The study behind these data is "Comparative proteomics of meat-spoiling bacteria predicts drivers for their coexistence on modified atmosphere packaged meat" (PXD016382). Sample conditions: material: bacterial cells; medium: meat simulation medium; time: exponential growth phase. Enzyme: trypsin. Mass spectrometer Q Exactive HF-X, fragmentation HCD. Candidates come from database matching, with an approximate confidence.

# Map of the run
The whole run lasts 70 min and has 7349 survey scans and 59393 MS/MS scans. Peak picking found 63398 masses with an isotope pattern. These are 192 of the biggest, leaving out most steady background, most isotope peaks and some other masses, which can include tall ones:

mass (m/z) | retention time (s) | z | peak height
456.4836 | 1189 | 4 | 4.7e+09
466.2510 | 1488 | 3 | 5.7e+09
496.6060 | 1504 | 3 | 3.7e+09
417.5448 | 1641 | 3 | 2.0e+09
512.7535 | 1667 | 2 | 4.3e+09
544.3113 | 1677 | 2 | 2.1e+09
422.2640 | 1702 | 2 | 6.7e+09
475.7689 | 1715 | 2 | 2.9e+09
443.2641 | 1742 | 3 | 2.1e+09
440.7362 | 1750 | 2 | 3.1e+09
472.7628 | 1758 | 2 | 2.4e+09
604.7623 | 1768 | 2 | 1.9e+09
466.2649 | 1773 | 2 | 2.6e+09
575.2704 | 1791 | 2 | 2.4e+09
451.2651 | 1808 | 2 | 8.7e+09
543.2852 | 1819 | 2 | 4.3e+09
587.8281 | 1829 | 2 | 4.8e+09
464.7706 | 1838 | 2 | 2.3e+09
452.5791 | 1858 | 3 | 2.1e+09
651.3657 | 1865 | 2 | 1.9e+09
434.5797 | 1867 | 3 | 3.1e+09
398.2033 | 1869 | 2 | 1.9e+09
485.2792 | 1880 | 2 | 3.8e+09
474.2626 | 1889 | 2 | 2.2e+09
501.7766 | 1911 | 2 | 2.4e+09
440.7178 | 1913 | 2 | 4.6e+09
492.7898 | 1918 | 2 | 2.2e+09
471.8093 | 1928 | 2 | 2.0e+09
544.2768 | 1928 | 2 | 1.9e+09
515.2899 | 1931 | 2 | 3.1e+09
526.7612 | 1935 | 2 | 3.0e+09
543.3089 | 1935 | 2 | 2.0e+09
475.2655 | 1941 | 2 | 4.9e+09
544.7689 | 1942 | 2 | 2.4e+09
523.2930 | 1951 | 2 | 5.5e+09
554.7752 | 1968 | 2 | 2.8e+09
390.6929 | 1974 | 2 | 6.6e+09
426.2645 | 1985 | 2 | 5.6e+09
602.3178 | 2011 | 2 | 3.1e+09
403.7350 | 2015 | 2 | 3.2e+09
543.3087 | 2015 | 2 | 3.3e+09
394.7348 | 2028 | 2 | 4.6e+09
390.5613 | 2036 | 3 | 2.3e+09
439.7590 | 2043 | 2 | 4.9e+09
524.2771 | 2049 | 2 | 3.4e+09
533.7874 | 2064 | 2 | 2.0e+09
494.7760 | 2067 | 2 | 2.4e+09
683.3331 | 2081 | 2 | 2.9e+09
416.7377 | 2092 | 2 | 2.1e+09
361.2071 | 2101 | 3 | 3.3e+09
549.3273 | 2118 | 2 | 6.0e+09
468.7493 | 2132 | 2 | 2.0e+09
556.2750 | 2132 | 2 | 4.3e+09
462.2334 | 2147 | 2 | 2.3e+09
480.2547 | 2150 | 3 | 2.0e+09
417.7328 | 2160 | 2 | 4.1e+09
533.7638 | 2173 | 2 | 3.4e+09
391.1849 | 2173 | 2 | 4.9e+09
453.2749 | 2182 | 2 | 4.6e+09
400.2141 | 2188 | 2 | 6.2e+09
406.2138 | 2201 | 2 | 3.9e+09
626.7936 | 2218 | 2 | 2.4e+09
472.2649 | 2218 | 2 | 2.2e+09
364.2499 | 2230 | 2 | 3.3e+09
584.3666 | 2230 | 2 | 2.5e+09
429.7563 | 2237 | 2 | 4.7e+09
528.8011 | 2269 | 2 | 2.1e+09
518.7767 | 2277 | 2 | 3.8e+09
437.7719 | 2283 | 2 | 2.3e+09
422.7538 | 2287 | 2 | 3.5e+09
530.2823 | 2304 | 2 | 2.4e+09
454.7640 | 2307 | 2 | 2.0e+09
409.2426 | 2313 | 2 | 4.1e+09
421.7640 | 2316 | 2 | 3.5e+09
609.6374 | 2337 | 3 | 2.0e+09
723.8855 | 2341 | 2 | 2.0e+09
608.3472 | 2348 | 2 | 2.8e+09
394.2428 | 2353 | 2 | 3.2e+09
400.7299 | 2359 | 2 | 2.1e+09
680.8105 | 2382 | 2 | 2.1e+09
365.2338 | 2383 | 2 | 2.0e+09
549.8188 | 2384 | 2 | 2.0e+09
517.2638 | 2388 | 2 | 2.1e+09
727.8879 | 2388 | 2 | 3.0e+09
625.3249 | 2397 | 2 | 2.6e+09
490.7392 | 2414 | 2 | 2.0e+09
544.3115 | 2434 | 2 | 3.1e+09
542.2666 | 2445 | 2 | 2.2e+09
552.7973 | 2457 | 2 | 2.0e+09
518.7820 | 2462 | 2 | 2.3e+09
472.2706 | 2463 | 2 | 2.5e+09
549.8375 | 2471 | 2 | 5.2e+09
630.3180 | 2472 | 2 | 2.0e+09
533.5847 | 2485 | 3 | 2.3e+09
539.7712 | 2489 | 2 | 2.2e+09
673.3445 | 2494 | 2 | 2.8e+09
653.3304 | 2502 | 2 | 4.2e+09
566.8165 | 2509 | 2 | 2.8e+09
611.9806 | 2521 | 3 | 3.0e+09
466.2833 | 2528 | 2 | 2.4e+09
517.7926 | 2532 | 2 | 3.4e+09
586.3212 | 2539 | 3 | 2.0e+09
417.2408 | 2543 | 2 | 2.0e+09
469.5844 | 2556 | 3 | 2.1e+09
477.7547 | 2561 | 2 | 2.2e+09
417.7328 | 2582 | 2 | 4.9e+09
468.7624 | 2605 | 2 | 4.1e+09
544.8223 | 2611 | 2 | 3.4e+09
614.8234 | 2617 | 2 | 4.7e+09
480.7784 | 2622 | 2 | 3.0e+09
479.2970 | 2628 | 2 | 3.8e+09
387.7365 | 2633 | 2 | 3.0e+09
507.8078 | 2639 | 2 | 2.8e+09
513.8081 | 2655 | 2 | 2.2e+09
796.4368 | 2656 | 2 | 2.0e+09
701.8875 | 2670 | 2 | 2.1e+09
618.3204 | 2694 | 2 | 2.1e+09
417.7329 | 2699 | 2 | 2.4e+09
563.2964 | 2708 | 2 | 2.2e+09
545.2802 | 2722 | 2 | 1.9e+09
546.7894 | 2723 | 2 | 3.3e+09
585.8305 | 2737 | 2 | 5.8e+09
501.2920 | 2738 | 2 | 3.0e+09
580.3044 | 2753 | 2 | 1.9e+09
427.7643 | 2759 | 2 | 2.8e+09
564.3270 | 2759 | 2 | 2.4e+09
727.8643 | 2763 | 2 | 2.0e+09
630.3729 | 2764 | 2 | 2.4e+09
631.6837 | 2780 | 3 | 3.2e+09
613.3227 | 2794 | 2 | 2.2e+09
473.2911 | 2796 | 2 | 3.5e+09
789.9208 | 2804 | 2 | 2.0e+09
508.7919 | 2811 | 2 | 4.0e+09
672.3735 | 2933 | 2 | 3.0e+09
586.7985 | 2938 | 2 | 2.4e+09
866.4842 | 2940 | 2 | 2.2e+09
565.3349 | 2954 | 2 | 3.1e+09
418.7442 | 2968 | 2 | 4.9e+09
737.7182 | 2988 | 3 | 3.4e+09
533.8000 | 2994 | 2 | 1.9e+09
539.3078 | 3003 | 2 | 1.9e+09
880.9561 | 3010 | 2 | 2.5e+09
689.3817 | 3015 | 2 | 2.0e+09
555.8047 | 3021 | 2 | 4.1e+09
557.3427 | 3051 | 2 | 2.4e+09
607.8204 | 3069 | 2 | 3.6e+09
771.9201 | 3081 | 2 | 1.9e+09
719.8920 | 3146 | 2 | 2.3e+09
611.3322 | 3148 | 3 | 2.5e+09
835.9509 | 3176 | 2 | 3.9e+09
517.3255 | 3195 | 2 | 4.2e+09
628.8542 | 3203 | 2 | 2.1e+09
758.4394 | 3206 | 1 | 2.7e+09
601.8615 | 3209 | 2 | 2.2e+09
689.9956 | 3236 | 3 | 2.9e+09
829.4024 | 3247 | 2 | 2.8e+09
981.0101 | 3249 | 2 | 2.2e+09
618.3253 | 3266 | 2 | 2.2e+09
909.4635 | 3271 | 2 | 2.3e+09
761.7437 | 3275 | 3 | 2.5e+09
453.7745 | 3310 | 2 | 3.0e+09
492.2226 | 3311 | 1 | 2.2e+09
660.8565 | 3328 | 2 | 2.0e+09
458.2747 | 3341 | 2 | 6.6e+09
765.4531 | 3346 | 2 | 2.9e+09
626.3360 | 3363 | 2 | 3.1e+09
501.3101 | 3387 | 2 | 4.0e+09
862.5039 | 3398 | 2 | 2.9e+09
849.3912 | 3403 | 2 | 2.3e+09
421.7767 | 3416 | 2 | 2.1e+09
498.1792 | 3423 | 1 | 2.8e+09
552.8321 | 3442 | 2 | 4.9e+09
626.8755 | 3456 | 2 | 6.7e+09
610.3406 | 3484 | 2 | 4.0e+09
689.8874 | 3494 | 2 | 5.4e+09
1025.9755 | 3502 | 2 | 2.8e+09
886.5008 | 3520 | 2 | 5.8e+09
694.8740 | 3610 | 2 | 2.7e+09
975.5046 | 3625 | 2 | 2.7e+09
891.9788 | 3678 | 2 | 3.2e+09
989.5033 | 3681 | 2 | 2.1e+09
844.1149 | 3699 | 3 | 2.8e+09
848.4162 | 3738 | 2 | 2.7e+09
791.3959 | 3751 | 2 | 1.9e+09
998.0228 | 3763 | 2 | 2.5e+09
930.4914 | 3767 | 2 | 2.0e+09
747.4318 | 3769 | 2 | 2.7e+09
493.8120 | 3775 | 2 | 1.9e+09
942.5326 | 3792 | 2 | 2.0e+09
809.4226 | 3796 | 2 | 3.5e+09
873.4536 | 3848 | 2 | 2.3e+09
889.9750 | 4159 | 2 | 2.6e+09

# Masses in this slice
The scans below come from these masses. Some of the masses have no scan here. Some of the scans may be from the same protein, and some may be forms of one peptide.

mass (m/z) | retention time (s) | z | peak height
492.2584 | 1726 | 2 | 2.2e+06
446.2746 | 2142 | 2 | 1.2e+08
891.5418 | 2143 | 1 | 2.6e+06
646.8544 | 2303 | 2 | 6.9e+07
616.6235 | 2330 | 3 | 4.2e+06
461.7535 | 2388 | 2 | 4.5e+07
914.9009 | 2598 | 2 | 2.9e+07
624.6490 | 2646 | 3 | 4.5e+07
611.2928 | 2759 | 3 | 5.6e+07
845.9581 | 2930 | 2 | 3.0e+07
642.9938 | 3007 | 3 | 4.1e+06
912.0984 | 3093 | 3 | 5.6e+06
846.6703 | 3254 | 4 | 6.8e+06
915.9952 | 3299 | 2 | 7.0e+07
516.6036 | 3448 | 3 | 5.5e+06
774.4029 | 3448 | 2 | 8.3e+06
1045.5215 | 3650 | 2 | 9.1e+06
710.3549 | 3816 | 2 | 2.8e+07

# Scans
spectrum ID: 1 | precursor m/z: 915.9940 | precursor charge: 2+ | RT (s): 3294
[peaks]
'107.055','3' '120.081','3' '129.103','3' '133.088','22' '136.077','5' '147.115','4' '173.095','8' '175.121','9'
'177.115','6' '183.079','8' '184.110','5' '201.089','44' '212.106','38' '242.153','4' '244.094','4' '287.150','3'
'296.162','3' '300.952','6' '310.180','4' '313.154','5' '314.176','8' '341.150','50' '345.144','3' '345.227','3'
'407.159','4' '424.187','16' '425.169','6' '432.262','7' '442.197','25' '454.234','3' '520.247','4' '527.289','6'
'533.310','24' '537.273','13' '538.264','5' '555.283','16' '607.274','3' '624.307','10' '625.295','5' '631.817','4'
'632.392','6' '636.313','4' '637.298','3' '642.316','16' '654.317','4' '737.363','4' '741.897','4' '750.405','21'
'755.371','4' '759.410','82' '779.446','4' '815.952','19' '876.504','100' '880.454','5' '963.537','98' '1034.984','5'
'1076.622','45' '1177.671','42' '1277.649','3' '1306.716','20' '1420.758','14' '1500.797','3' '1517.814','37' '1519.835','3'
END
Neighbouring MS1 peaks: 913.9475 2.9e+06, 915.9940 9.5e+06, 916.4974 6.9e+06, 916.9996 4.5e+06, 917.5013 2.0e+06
Peptide call: EALPNETLSPFVTSGIR
ID confidence: 0.99
Peak annotations:
imm F	120.081
a(2)	173.095
y(1)	175.121
b(2)-18	183.079
PN-28 internal	184.110
b(2)	201.089
PN internal	212.106
NE internal	244.094
b(3)-18	296.162
b(3)	314.176
PNE internal	341.150
NET internal	345.144
y(3)	345.227
y(4)	432.262
PNET internal	442.197
LPNE internal	454.234
y(5)	533.310
PNETL internal	555.283
PNETLS internal	642.316
b(6)	654.317
y(14)-18^2+	750.405
b(7)	755.371
y(14)^2+	759.410
y(7)	779.446
y(15)^2+	815.952
y(8)	876.504
y(9)	963.537
y(10)	1076.622
y(11)	1177.671
y(12)	1306.716
y(13)	1420.758
y(14)-17	1500.797
y(14)	1517.814

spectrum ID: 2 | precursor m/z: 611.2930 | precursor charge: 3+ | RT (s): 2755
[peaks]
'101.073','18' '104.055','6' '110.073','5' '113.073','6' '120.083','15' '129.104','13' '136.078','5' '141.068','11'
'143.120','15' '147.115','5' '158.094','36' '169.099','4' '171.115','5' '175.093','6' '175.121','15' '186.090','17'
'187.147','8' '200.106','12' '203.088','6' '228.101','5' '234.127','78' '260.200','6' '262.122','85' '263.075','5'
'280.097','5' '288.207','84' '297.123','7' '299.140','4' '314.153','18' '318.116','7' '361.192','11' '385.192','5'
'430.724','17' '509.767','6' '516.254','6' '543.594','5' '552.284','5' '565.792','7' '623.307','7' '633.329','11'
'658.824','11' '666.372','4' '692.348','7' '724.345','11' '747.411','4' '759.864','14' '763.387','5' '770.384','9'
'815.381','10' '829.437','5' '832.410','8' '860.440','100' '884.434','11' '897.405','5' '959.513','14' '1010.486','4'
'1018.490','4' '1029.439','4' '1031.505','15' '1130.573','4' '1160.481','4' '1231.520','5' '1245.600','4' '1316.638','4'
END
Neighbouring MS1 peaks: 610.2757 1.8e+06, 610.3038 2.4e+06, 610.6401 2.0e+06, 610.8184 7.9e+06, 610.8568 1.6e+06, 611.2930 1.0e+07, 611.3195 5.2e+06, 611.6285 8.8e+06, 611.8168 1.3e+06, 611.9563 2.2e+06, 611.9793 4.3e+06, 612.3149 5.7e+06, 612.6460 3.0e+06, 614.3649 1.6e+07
Peptide call: NAQAMADVFNHTEDIR
ID confidence: 0.99
Peak annotations:
imm Q	101.073
imm M	104.055
imm H	110.073
imm F	120.083
a(2)	158.094
y(1)	175.121
b(2)	186.090
y(2)	288.207
b(3)-17	297.123
b(3)	314.153
MAD internal	318.116
VFN internal	361.192
b(4)	385.192
y(8)^2+	516.254
y(9)^2+	565.792
y(10)^2+	623.307
y(5)	633.329
y(11)^2+	658.824
y(12)^2+	724.345
y(13)^2+	759.864
y(6)	770.384
y(14)-17^2+	815.381
y(7)	884.434
y(8)	1031.505
y(9)	1130.573
y(10)	1245.600
y(11)	1316.638

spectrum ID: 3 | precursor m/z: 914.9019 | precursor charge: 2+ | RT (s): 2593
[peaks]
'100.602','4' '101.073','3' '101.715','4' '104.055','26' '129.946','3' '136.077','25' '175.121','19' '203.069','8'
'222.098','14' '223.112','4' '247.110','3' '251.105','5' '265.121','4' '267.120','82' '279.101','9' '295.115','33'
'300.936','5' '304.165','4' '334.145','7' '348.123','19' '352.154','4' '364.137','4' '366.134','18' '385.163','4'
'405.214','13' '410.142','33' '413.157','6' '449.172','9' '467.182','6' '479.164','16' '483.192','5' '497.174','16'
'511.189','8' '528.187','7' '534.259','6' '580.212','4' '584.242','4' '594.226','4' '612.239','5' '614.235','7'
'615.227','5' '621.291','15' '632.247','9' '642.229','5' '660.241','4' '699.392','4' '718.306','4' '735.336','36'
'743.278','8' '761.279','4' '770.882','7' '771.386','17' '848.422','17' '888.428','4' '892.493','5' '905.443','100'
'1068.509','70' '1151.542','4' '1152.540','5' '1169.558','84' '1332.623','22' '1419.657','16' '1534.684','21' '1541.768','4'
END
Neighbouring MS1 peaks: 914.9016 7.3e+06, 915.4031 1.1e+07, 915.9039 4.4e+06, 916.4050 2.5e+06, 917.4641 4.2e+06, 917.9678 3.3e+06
Peptide call: MYDSYTYGLNSETER
ID confidence: 0.99
Peak annotations:
imm M	104.055
imm Y	136.077
y(1)	175.121
DS internal	203.069
SY-28 internal	223.112
YT-18 internal	247.110
SY internal	251.105
YT internal	265.121
a(2)	267.120
YD internal	279.101
b(2)	295.115
y(2)	304.165
SYT-18 internal	334.145
YDS-18 internal	348.123
SYT internal	352.154
YDS internal	366.134
y(3)	405.214
b(3)	410.142
DSYT internal	467.182
b(4)-18	479.164
b(4)	497.174
y(4)	534.259
y(5)	621.291
a(5)	632.247
b(5)-18	642.229
b(5)	660.241
y(6)-17	718.306
y(6)	735.336
b(6)-18	743.278
y(7)	848.422
y(8)	905.443
y(9)	1068.509
y(10)-18	1151.542
y(10)-17	1152.540
y(10)	1169.558
y(11)	1332.623
y(12)	1419.657
y(13)	1534.684

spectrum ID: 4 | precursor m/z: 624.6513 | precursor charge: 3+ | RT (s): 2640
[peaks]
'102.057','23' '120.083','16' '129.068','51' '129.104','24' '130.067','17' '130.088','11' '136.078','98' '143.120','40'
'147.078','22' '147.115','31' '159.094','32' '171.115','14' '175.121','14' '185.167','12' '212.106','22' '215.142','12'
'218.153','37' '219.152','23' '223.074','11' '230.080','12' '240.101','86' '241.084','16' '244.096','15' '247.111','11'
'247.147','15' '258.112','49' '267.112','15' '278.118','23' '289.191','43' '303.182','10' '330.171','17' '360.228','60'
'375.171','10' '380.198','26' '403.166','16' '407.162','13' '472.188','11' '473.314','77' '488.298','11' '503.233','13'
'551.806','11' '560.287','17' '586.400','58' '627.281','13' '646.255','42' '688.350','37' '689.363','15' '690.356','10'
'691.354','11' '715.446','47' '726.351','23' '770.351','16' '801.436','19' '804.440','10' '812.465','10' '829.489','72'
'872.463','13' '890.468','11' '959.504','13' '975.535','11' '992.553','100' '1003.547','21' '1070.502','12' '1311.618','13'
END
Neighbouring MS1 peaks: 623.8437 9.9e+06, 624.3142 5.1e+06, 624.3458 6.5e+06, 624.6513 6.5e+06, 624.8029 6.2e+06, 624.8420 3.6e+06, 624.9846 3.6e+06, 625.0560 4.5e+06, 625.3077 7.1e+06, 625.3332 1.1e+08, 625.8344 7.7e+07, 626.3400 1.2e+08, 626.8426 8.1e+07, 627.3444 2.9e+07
Peptide call: ERDPEVWSAIQQEGAR via the M+1 peak
ID confidence: 0.90
Peak annotations:
a(1)	102.057
imm W	159.094
y(1)	175.121
y(3)	303.182
y(5)	560.287
b(5)	627.281
y(6)	688.350
b(6)	726.351
y(7)	801.436
y(8)	872.463
y(9)	959.504
b(9)	1070.502

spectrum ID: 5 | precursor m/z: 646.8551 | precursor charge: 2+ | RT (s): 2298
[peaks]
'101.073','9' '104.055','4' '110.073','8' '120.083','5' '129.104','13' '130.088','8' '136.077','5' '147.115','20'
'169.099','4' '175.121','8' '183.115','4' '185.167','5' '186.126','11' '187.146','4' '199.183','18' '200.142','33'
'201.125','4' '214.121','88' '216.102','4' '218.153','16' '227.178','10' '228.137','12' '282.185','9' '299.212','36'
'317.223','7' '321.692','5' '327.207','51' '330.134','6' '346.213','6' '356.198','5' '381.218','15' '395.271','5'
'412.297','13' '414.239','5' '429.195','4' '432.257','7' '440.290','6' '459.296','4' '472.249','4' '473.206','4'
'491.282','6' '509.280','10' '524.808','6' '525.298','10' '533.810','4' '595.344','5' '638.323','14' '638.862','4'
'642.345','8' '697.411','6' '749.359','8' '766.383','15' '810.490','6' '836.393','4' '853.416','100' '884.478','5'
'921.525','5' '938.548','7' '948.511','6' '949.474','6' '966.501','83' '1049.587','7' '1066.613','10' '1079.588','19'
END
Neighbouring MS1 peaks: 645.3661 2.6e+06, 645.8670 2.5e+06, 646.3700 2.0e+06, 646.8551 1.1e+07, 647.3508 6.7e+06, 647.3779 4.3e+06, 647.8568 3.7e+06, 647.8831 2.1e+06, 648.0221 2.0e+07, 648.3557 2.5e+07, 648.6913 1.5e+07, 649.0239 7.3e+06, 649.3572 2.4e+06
Peptide call: GGVILSQEQYAK
ID confidence: 0.99
Peak annotations:
imm Q	101.073
y(1)-18	129.104
y(1)-17	130.088
imm Y	136.077
y(1)	147.115
a(3)	186.126
IL-28 internal	199.183
y(2)-18	200.142
y(2)-17	201.125
b(3)	214.121
SQ internal	216.102
y(2)	218.153
IL internal	227.178
a(4)	299.212
b(4)	327.207
y(3)	381.218
a(5)	412.297
b(5)	440.290
SQEQ internal	473.206
y(4)	509.280
y(5)	638.323
y(6)-17	749.359
y(6)	766.383
y(7)-17	836.393
y(7)	853.416
y(8)-17	949.474
y(8)	966.501
y(9)	1079.588
Likely co-fragmented peptide: NIQQLTHIAQK [z=2] - b(2) 228.137, y(3) 346.213, b(3) 356.198, y(4) 459.296, y(6) 697.411, y(7) 810.490, y(8) 938.548, y(9) 1066.613

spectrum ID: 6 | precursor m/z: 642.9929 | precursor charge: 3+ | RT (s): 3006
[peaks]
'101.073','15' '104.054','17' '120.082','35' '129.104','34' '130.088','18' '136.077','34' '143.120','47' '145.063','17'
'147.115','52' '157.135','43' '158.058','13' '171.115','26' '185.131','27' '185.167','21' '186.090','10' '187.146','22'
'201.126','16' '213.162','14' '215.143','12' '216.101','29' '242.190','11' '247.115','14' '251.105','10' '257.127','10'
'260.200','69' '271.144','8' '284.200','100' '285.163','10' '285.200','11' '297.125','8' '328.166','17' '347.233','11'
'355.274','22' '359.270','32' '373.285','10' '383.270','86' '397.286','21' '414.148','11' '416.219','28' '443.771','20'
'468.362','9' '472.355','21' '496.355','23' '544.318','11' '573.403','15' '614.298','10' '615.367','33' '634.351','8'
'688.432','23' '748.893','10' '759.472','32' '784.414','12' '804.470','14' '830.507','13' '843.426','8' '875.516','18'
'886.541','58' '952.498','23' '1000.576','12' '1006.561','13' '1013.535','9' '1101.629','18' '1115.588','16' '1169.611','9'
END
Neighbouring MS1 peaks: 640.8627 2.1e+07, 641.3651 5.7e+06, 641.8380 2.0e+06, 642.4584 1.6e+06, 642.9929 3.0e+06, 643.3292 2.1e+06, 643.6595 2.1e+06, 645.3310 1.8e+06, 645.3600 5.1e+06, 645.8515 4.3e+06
Peptide call: SGSQANAAAYMAFLKPGDK
ID confidence: 0.90
Peak annotations:
imm Q	101.073
imm M	104.054
imm F	120.082
y(1)-18	129.104
y(1)-17	130.088
imm Y	136.077
b(2)	145.063
y(1)	147.115
y(4)	416.219
y(5)	544.318
y(14)^2+	748.893
y(15)^2+	784.414
y(7)	804.470
y(8)	875.516
y(9)	1006.561
y(10)	1169.611

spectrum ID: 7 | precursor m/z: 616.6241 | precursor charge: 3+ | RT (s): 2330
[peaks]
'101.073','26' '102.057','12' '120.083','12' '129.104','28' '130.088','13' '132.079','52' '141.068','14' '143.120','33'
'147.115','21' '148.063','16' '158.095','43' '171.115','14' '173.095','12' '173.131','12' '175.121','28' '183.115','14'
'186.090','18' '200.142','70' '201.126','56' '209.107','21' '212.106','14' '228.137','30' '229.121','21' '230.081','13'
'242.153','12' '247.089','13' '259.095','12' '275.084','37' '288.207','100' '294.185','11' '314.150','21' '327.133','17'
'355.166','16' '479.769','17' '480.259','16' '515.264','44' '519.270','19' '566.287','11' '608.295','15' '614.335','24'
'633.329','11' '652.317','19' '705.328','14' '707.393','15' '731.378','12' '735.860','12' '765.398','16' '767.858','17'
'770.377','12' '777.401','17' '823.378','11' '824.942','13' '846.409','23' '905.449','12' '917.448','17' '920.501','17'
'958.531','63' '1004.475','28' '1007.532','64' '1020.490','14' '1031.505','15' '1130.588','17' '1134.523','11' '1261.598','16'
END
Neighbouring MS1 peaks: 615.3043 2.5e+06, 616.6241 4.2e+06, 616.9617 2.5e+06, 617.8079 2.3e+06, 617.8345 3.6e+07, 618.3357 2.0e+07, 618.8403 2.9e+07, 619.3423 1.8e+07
Compared with scan 2, this peptide measures about 15.99 Da heavier. Recurring here: scan 2's b(2), b(3), y(1), y(2), y(5) and y(8). Moved by the same mass, divided by the ion's charge: scan 2's y(13)^2+ to 767.858.
Peptide call: NAQAM[Oxidation]ADVFNHTEDIR
ID confidence: 0.90
Peak annotations:
imm Q	101.073
imm E	102.057
imm F	120.083
a(2)	158.095
y(1)	175.121
b(2)	186.090
y(2)	288.207
b(3)	314.150
y(5)	633.329
y(13)-64^2+	735.860
y(13)^2+	767.858
y(14)-17^2+	823.378
y(8)	1031.505

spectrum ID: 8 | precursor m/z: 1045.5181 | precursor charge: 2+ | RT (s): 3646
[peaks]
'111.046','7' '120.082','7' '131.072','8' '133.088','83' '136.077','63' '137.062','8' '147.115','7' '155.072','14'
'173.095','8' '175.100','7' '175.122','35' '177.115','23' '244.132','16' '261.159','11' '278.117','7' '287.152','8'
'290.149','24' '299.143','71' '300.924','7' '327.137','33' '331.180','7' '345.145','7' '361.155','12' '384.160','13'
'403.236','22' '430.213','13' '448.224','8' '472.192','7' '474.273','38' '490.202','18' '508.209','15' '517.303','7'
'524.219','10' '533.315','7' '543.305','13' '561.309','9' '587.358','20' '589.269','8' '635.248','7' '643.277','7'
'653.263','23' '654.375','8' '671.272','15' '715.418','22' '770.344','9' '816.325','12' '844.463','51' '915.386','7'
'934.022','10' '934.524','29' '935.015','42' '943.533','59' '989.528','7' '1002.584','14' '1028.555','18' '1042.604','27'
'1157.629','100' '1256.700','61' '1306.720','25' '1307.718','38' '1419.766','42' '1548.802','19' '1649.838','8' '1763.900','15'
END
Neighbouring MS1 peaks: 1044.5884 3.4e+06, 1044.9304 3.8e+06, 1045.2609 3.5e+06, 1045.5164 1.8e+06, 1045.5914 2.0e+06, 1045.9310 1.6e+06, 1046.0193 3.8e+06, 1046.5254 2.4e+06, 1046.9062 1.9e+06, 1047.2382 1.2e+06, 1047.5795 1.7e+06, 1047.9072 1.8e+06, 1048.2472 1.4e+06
Peptide call: YYGGTEYVDVVEQLAIDR
ID confidence: 0.99
Peak annotations:
imm Y	136.077
y(1)	175.122
YGG internal	278.117
y(2)	290.149
a(2)	299.143
b(2)	327.137
GGTE internal	345.145
b(3)	384.160
y(3)	403.236
y(4)	474.273
b(5)-18	524.219
y(5)	587.358
a(6)	643.277
b(6)-18	653.263
b(6)	671.272
y(6)	715.418
b(7)-18	816.325
y(7)	844.463
y(8)	943.533
y(9)	1042.604
y(10)	1157.629
y(11)	1256.700
y(12)	1419.766
y(13)	1548.802
y(16)	1763.900

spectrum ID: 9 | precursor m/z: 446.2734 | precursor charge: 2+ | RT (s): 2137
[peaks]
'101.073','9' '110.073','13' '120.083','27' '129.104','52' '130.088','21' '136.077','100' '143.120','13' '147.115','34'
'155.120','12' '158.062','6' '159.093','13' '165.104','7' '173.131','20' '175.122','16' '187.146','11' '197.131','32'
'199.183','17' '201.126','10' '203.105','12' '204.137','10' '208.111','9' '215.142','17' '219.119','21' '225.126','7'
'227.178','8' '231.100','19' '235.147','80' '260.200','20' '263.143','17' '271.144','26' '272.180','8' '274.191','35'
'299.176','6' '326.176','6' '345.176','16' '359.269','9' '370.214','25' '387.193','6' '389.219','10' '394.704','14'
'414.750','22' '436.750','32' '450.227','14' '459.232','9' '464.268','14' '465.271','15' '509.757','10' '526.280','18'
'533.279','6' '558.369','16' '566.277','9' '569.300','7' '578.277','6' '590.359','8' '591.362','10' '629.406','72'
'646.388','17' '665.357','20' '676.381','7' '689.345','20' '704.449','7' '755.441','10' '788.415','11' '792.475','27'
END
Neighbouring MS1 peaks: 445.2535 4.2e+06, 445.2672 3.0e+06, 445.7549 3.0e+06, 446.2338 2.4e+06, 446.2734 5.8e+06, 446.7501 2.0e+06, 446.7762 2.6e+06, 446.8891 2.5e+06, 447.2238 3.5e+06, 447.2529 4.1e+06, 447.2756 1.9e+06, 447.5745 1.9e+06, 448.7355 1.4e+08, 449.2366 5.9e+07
Peptide call: VYAAQVIK
ID confidence: 0.99
Peak annotations:
imm Q	101.073
y(1)-18	129.104
y(1)-17	130.088
imm Y	136.077
y(1)	147.115
a(2)	235.147
y(2)	260.200
b(2)	263.143
AAQ internal	271.144
AQV internal	299.176
y(3)	359.269
AAQV internal	370.214
b(5)	533.279
y(5)	558.369
y(6)	629.406
y(7)	792.475

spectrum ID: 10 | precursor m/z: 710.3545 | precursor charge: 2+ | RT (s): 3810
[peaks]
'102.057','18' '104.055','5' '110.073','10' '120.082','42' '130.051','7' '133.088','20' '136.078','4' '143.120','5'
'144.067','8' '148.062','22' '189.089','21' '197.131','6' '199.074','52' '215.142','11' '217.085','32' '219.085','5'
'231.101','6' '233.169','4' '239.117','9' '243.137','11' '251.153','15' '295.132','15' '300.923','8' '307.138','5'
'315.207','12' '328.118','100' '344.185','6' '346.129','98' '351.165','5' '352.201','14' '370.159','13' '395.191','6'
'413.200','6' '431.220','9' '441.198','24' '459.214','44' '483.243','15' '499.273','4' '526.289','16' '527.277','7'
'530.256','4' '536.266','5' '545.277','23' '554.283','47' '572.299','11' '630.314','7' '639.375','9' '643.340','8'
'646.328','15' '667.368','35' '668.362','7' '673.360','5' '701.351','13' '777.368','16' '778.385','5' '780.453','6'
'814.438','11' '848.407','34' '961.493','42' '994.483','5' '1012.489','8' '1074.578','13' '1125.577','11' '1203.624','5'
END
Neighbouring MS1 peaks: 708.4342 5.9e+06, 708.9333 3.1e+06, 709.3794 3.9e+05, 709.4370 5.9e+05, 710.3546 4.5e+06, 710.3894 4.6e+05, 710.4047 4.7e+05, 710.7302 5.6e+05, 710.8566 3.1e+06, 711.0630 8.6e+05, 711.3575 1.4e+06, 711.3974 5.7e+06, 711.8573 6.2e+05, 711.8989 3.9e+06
Peptide call: DTEILAMTHLFE
ID confidence: 0.99
Peak annotations:
imm E	102.057
imm M	104.055
imm H	110.073
imm F	120.082
y(1)-18	130.051
y(1)	148.062
a(2)	189.089
b(2)-18	199.074
EI-28 internal	215.142
b(2)	217.085
TE internal	231.101
TH internal	239.117
EI internal	243.137
HL internal	251.153
y(2)	295.132
b(3)-18	328.118
TEI internal	344.185
b(3)	346.129
THL internal	352.201
MTH internal	370.159
a(4)	431.220
AMTH internal	441.198
b(4)	459.214
MTHL internal	483.243
THLF internal	499.273
y(4)	545.277
b(5)	572.299
b(6)	643.340
y(5)	646.328
precursor-18^2+	701.351
y(6)	777.368
y(7)	848.407
y(8)	961.493
b(9)-18	994.483
b(9)	1012.489
y(9)	1074.578
b(10)	1125.577
y(10)	1203.624

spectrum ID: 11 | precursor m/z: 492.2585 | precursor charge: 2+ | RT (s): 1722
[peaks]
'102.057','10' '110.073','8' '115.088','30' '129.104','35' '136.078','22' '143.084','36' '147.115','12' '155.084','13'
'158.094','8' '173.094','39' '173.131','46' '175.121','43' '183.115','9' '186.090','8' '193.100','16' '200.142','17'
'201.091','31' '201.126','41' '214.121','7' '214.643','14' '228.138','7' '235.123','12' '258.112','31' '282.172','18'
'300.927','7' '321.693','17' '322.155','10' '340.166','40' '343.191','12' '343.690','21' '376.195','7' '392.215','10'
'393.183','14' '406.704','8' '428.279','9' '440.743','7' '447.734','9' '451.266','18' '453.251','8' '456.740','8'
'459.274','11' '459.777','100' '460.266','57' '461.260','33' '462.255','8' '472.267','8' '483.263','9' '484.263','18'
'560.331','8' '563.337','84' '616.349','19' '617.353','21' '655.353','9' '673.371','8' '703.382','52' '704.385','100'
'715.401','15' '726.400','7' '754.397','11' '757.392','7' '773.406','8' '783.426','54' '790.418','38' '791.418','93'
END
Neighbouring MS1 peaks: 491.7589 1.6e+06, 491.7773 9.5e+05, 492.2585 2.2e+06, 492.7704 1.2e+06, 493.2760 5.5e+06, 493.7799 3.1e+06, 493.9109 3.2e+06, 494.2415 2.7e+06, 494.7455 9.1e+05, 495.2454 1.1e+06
Peptide call: AEGYPYKR
ID confidence: 0.98
Peak annotations:
imm E	102.057
imm Y	136.078
y(1)-17	158.094
a(2)	173.094
y(1)	175.121
b(2)	201.091
b(3)	258.112
y(4)^2+	282.172
y(6)^2+	392.215
y(7)-18^2+	447.734
y(7)^2+	456.740
y(4)	563.337
y(5)	726.400
y(6)	783.426

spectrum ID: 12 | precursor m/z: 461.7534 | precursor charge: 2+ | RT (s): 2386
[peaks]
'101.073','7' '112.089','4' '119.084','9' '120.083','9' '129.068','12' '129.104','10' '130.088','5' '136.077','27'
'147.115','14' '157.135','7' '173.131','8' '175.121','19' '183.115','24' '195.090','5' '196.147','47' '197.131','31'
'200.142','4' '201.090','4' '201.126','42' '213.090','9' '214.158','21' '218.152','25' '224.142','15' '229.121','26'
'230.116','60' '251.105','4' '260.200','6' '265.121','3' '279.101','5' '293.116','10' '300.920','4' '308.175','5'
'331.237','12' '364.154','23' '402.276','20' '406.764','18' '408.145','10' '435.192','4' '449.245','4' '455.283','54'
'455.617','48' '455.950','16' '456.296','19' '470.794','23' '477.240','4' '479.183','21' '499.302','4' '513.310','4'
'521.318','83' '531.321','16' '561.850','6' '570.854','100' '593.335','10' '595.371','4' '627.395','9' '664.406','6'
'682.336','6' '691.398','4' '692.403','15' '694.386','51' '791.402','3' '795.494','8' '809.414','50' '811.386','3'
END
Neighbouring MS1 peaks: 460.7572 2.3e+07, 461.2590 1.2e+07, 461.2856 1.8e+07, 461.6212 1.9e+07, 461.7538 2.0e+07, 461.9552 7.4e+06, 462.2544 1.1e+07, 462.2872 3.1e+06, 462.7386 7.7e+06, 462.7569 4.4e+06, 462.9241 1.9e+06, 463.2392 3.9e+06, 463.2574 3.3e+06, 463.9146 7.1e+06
Peptide call: LDYEAIAK
ID confidence: 0.99
Peak annotations:
y(1)-18	129.104
y(1)-17	130.088
imm Y	136.077
y(1)	147.115
y(2)-18	200.142
a(2)	201.126
y(2)	218.152
b(2)	229.121
y(3)	331.237
YEA internal	364.154
y(4)	402.276
DYE internal	408.145
YEAI internal	477.240
DYEA internal	479.183
y(5)-18	513.310
y(5)	531.321
y(6)	694.386
y(7)-18	791.402
y(7)	809.414

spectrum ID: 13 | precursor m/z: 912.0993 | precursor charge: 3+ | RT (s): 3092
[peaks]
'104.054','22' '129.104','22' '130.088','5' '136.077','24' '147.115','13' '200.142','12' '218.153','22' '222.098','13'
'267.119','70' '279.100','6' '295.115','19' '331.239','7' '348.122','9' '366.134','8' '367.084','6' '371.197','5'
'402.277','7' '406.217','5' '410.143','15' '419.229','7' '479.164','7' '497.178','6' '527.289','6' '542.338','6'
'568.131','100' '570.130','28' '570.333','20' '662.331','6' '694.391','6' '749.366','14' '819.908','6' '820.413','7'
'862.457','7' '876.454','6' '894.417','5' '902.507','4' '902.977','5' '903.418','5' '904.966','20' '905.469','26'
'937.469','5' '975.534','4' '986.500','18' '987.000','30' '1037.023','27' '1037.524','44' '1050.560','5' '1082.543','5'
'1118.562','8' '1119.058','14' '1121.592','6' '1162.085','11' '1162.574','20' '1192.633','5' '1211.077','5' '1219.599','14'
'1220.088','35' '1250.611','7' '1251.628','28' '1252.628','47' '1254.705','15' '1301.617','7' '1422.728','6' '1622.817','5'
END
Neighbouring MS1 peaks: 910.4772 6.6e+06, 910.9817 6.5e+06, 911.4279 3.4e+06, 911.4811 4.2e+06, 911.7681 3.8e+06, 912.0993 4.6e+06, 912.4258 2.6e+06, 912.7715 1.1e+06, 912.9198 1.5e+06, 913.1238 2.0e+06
Peptide call: MYDSYTYGLNSETERLDYEAIAK via the M+2 peak
ID confidence: 0.99
Peak annotations:
imm M	104.054
y(1)-18	129.104
y(1)-17	130.088
imm Y	136.077
y(1)	147.115
y(2)-18	200.142
y(2)	218.153
a(2)	267.119
b(2)	295.115
y(3)	331.239
YDS-18 internal	348.122
YDS internal	366.134
y(4)	402.277
b(3)	410.143
b(4)-18	479.164
b(4)	497.178
y(6)	694.391
y(14)^2+	819.908
y(14)^2+ M+1	820.413
y(15)^2+	876.454
y(16)^2+	904.966
y(8)-17	905.469
y(17)^2+	986.500
y(17)^2+ M+1	987.000
y(18)^2+	1037.023
y(18)^2+ M+1	1037.524
y(19)^2+	1118.562
y(19)^2+ M+1	1119.058
y(21)-17^2+	1211.077

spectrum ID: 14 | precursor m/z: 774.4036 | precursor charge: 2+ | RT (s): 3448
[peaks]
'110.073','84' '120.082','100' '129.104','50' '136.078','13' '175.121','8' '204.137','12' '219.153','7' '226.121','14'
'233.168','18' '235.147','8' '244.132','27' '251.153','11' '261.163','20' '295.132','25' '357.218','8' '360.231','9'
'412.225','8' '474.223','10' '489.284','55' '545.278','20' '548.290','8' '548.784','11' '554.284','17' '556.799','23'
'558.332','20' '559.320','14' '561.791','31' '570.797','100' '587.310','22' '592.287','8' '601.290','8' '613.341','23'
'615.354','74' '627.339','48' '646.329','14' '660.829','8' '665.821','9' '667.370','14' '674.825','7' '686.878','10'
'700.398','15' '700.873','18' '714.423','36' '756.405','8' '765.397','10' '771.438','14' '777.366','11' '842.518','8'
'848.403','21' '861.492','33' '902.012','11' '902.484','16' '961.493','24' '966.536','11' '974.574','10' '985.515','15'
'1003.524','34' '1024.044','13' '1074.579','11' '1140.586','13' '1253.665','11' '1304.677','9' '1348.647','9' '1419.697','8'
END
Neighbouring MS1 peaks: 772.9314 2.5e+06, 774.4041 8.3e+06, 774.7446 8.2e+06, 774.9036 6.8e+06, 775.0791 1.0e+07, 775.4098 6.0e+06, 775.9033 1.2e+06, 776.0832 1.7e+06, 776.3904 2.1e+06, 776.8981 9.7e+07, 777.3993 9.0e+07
Compared with scan 10, the neutral mass is about 128.10 Da heavier. Recurring here: that scan's y(2), y(4), y(5), y(6), y(7), y(8) and y(9). Moved by the same mass: that scan's b(3) to 474.223 (b(4) here), b(4) to 587.310 (b(5) here), b(5) to 700.398 (b(6) here), b(6) to 771.438 (b(7) here), b(9) to 1140.586 (b(10) here).
Peptide call: KDTEILAMTHLFE
ID confidence: 0.99
Peak annotations:
imm H	110.073
imm F	120.082
b(2)-18	226.121
LF-28 internal	233.168
b(2)	244.132
HL internal	251.153
LF internal	261.163
y(2)	295.132
b(4)	474.223
y(4)	545.278
a(5)	559.320
b(10)-18^2+	561.791
b(10)^2+	570.797
b(5)	587.310
b(11)^2+	627.339
y(5)	646.329
b(6)	700.398
b(12)^2+	700.873
precursor-18^2+	765.397
b(7)	771.438
y(6)	777.366
y(7)	848.403
b(8)	902.484
y(8)	961.493
b(9)-18	985.515
b(9)	1003.524
y(9)	1074.579
b(10)	1140.586
b(11)	1253.665
y(11)	1304.677
y(12)	1419.697

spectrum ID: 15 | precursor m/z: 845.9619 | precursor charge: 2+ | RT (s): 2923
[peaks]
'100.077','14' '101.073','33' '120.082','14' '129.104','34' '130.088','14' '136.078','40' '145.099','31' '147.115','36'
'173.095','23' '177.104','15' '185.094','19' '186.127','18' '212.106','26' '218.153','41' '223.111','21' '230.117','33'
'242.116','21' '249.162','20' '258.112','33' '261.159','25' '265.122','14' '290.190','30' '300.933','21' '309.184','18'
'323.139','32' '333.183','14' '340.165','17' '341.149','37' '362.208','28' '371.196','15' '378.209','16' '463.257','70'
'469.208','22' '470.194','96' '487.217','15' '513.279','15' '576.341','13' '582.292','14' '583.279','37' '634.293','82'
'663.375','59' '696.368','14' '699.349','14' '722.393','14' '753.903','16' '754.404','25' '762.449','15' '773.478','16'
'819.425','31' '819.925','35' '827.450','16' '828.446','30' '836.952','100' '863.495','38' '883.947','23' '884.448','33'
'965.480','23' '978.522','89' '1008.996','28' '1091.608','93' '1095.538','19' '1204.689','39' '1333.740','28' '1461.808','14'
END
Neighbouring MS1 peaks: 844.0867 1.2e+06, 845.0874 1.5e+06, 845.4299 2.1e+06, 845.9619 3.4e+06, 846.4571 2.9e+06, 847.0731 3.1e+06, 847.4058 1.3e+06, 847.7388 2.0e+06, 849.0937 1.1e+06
Peptide call: QTQELLDTVSITTNK
ID confidence: 0.99
Peak annotations:
a(1)	101.073
y(1)-18	129.104
y(1)-17	130.088
y(1)	147.115
b(2)-18	212.106
b(2)	230.117
QE internal	258.112
y(2)	261.159
b(3)-18	340.165
b(3)-17	341.149
y(3)	362.208
QEL internal	371.196
y(4)	463.257
b(4)-18	469.208
b(4)-17	470.194
b(4)	487.217
y(5)	576.341
b(5)-18	582.292
b(5)-17	583.279
y(6)	663.375
b(6)-17	696.368
y(13)-18^2+	722.393
y(7)	762.449
precursor-18^2+	836.952
y(8)	863.495
y(9)	978.522
y(10)	1091.608
y(11)	1204.689
y(12)	1333.740
y(13)	1461.808

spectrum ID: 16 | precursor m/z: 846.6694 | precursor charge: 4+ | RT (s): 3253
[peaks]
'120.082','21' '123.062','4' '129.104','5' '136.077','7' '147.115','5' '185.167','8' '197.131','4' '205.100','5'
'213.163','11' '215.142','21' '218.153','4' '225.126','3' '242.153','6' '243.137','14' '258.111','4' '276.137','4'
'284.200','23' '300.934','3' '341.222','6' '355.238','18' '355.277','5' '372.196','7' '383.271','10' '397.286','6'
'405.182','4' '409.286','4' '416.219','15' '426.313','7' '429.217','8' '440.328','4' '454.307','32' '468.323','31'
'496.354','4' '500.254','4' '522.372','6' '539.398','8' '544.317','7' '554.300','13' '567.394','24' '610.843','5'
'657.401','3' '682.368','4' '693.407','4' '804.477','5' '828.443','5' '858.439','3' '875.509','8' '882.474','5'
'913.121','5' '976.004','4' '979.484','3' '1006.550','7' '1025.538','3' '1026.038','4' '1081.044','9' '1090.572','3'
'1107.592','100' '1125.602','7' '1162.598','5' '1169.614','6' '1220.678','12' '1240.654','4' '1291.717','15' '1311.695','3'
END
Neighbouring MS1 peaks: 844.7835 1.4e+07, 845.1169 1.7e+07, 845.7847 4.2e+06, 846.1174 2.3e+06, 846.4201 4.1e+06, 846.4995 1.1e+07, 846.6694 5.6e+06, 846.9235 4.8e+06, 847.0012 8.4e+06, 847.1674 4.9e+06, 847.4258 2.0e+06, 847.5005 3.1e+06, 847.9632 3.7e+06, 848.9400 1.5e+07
Peptide call: ELFGAEYANVQPHSGSQANAAAYMAFLKPGDK via the M+1 peak
ID confidence: 0.65
Runners-up: ELFGAEYAN[Deamidated]VQPHSGSQANAAAYMAFLKPGDK 0.20
The 1 Da shift has two readings: isotope or deamidation.
Peak annotations for the leading candidate:
imm F	120.082
y(2)-17^2+	123.062
y(1)-18	129.104
imm Y	136.077
y(1)	147.115
a(2)	215.142
b(2)-18	225.126
b(2)	243.137
GAE internal	258.111
FGA internal	276.137
b(3)-18	372.196
FGAE internal	405.182
y(4)	416.219
b(4)-18	429.217
b(5)-18	500.254
y(5)	544.317
y(6)	657.401
y(7)	804.477
y(25)^3+	858.439
y(8)	875.509
y(28)^3+	979.484
y(9)	1006.550
y(21)^2+	1081.044
y(10)	1169.614
y(11)	1240.654
y(12)	1311.695

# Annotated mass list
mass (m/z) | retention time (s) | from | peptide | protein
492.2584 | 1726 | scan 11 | AEGYPYKR | glyA
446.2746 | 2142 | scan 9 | VYAAQVIK | glyA
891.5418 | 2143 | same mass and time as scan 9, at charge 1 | VYAAQVIK | glyA
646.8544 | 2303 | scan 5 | GGVILSQEQYAK | glyA
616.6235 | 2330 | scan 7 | NAQAM[Oxidation]ADVFNHTEDIR | glyA
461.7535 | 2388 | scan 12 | LDYEAIAK | glyA
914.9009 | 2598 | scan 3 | MYDSYTYGLNSETER | glyA
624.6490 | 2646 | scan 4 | ERDPEVWSAIQQEGAR via the M+1 peak | glyA
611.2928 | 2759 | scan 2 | NAQAMADVFNHTEDIR | glyA
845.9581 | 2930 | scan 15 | QTQELLDTVSITTNK | glyA
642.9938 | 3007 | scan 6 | SGSQANAAAYMAFLKPGDK | glyA
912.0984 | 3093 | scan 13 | MYDSYTYGLNSETERLDYEAIAK via the M+2 peak | glyA
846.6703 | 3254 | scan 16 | ELFGAEYANVQPHSGSQANAAAYMAFLKPGDK via the M+1 peak (uncertain) | glyA
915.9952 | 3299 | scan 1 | EALPNETLSPFVTSGIR | glyA
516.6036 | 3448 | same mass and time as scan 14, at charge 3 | KDTEILAMTHLFE | glyA
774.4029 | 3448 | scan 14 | KDTEILAMTHLFE | glyA
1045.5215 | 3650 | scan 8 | YYGGTEYVDVVEQLAIDR | glyA
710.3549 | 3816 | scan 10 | DTEILAMTHLFE | glyA

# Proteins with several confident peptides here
- Scans 1, 2, 3, 4, 5, 6, 7, 8, 9, 10, 11, 12, 13, 14, 15 and 16: 15 peptides of Serine hydroxymethyltransferase (glyA, A0ABM9V107). These scans cover residues 5-20, 51-76, 79-110, 134-156, 232-243, 279-302, 326-357 and 398-410 of its 410 residues.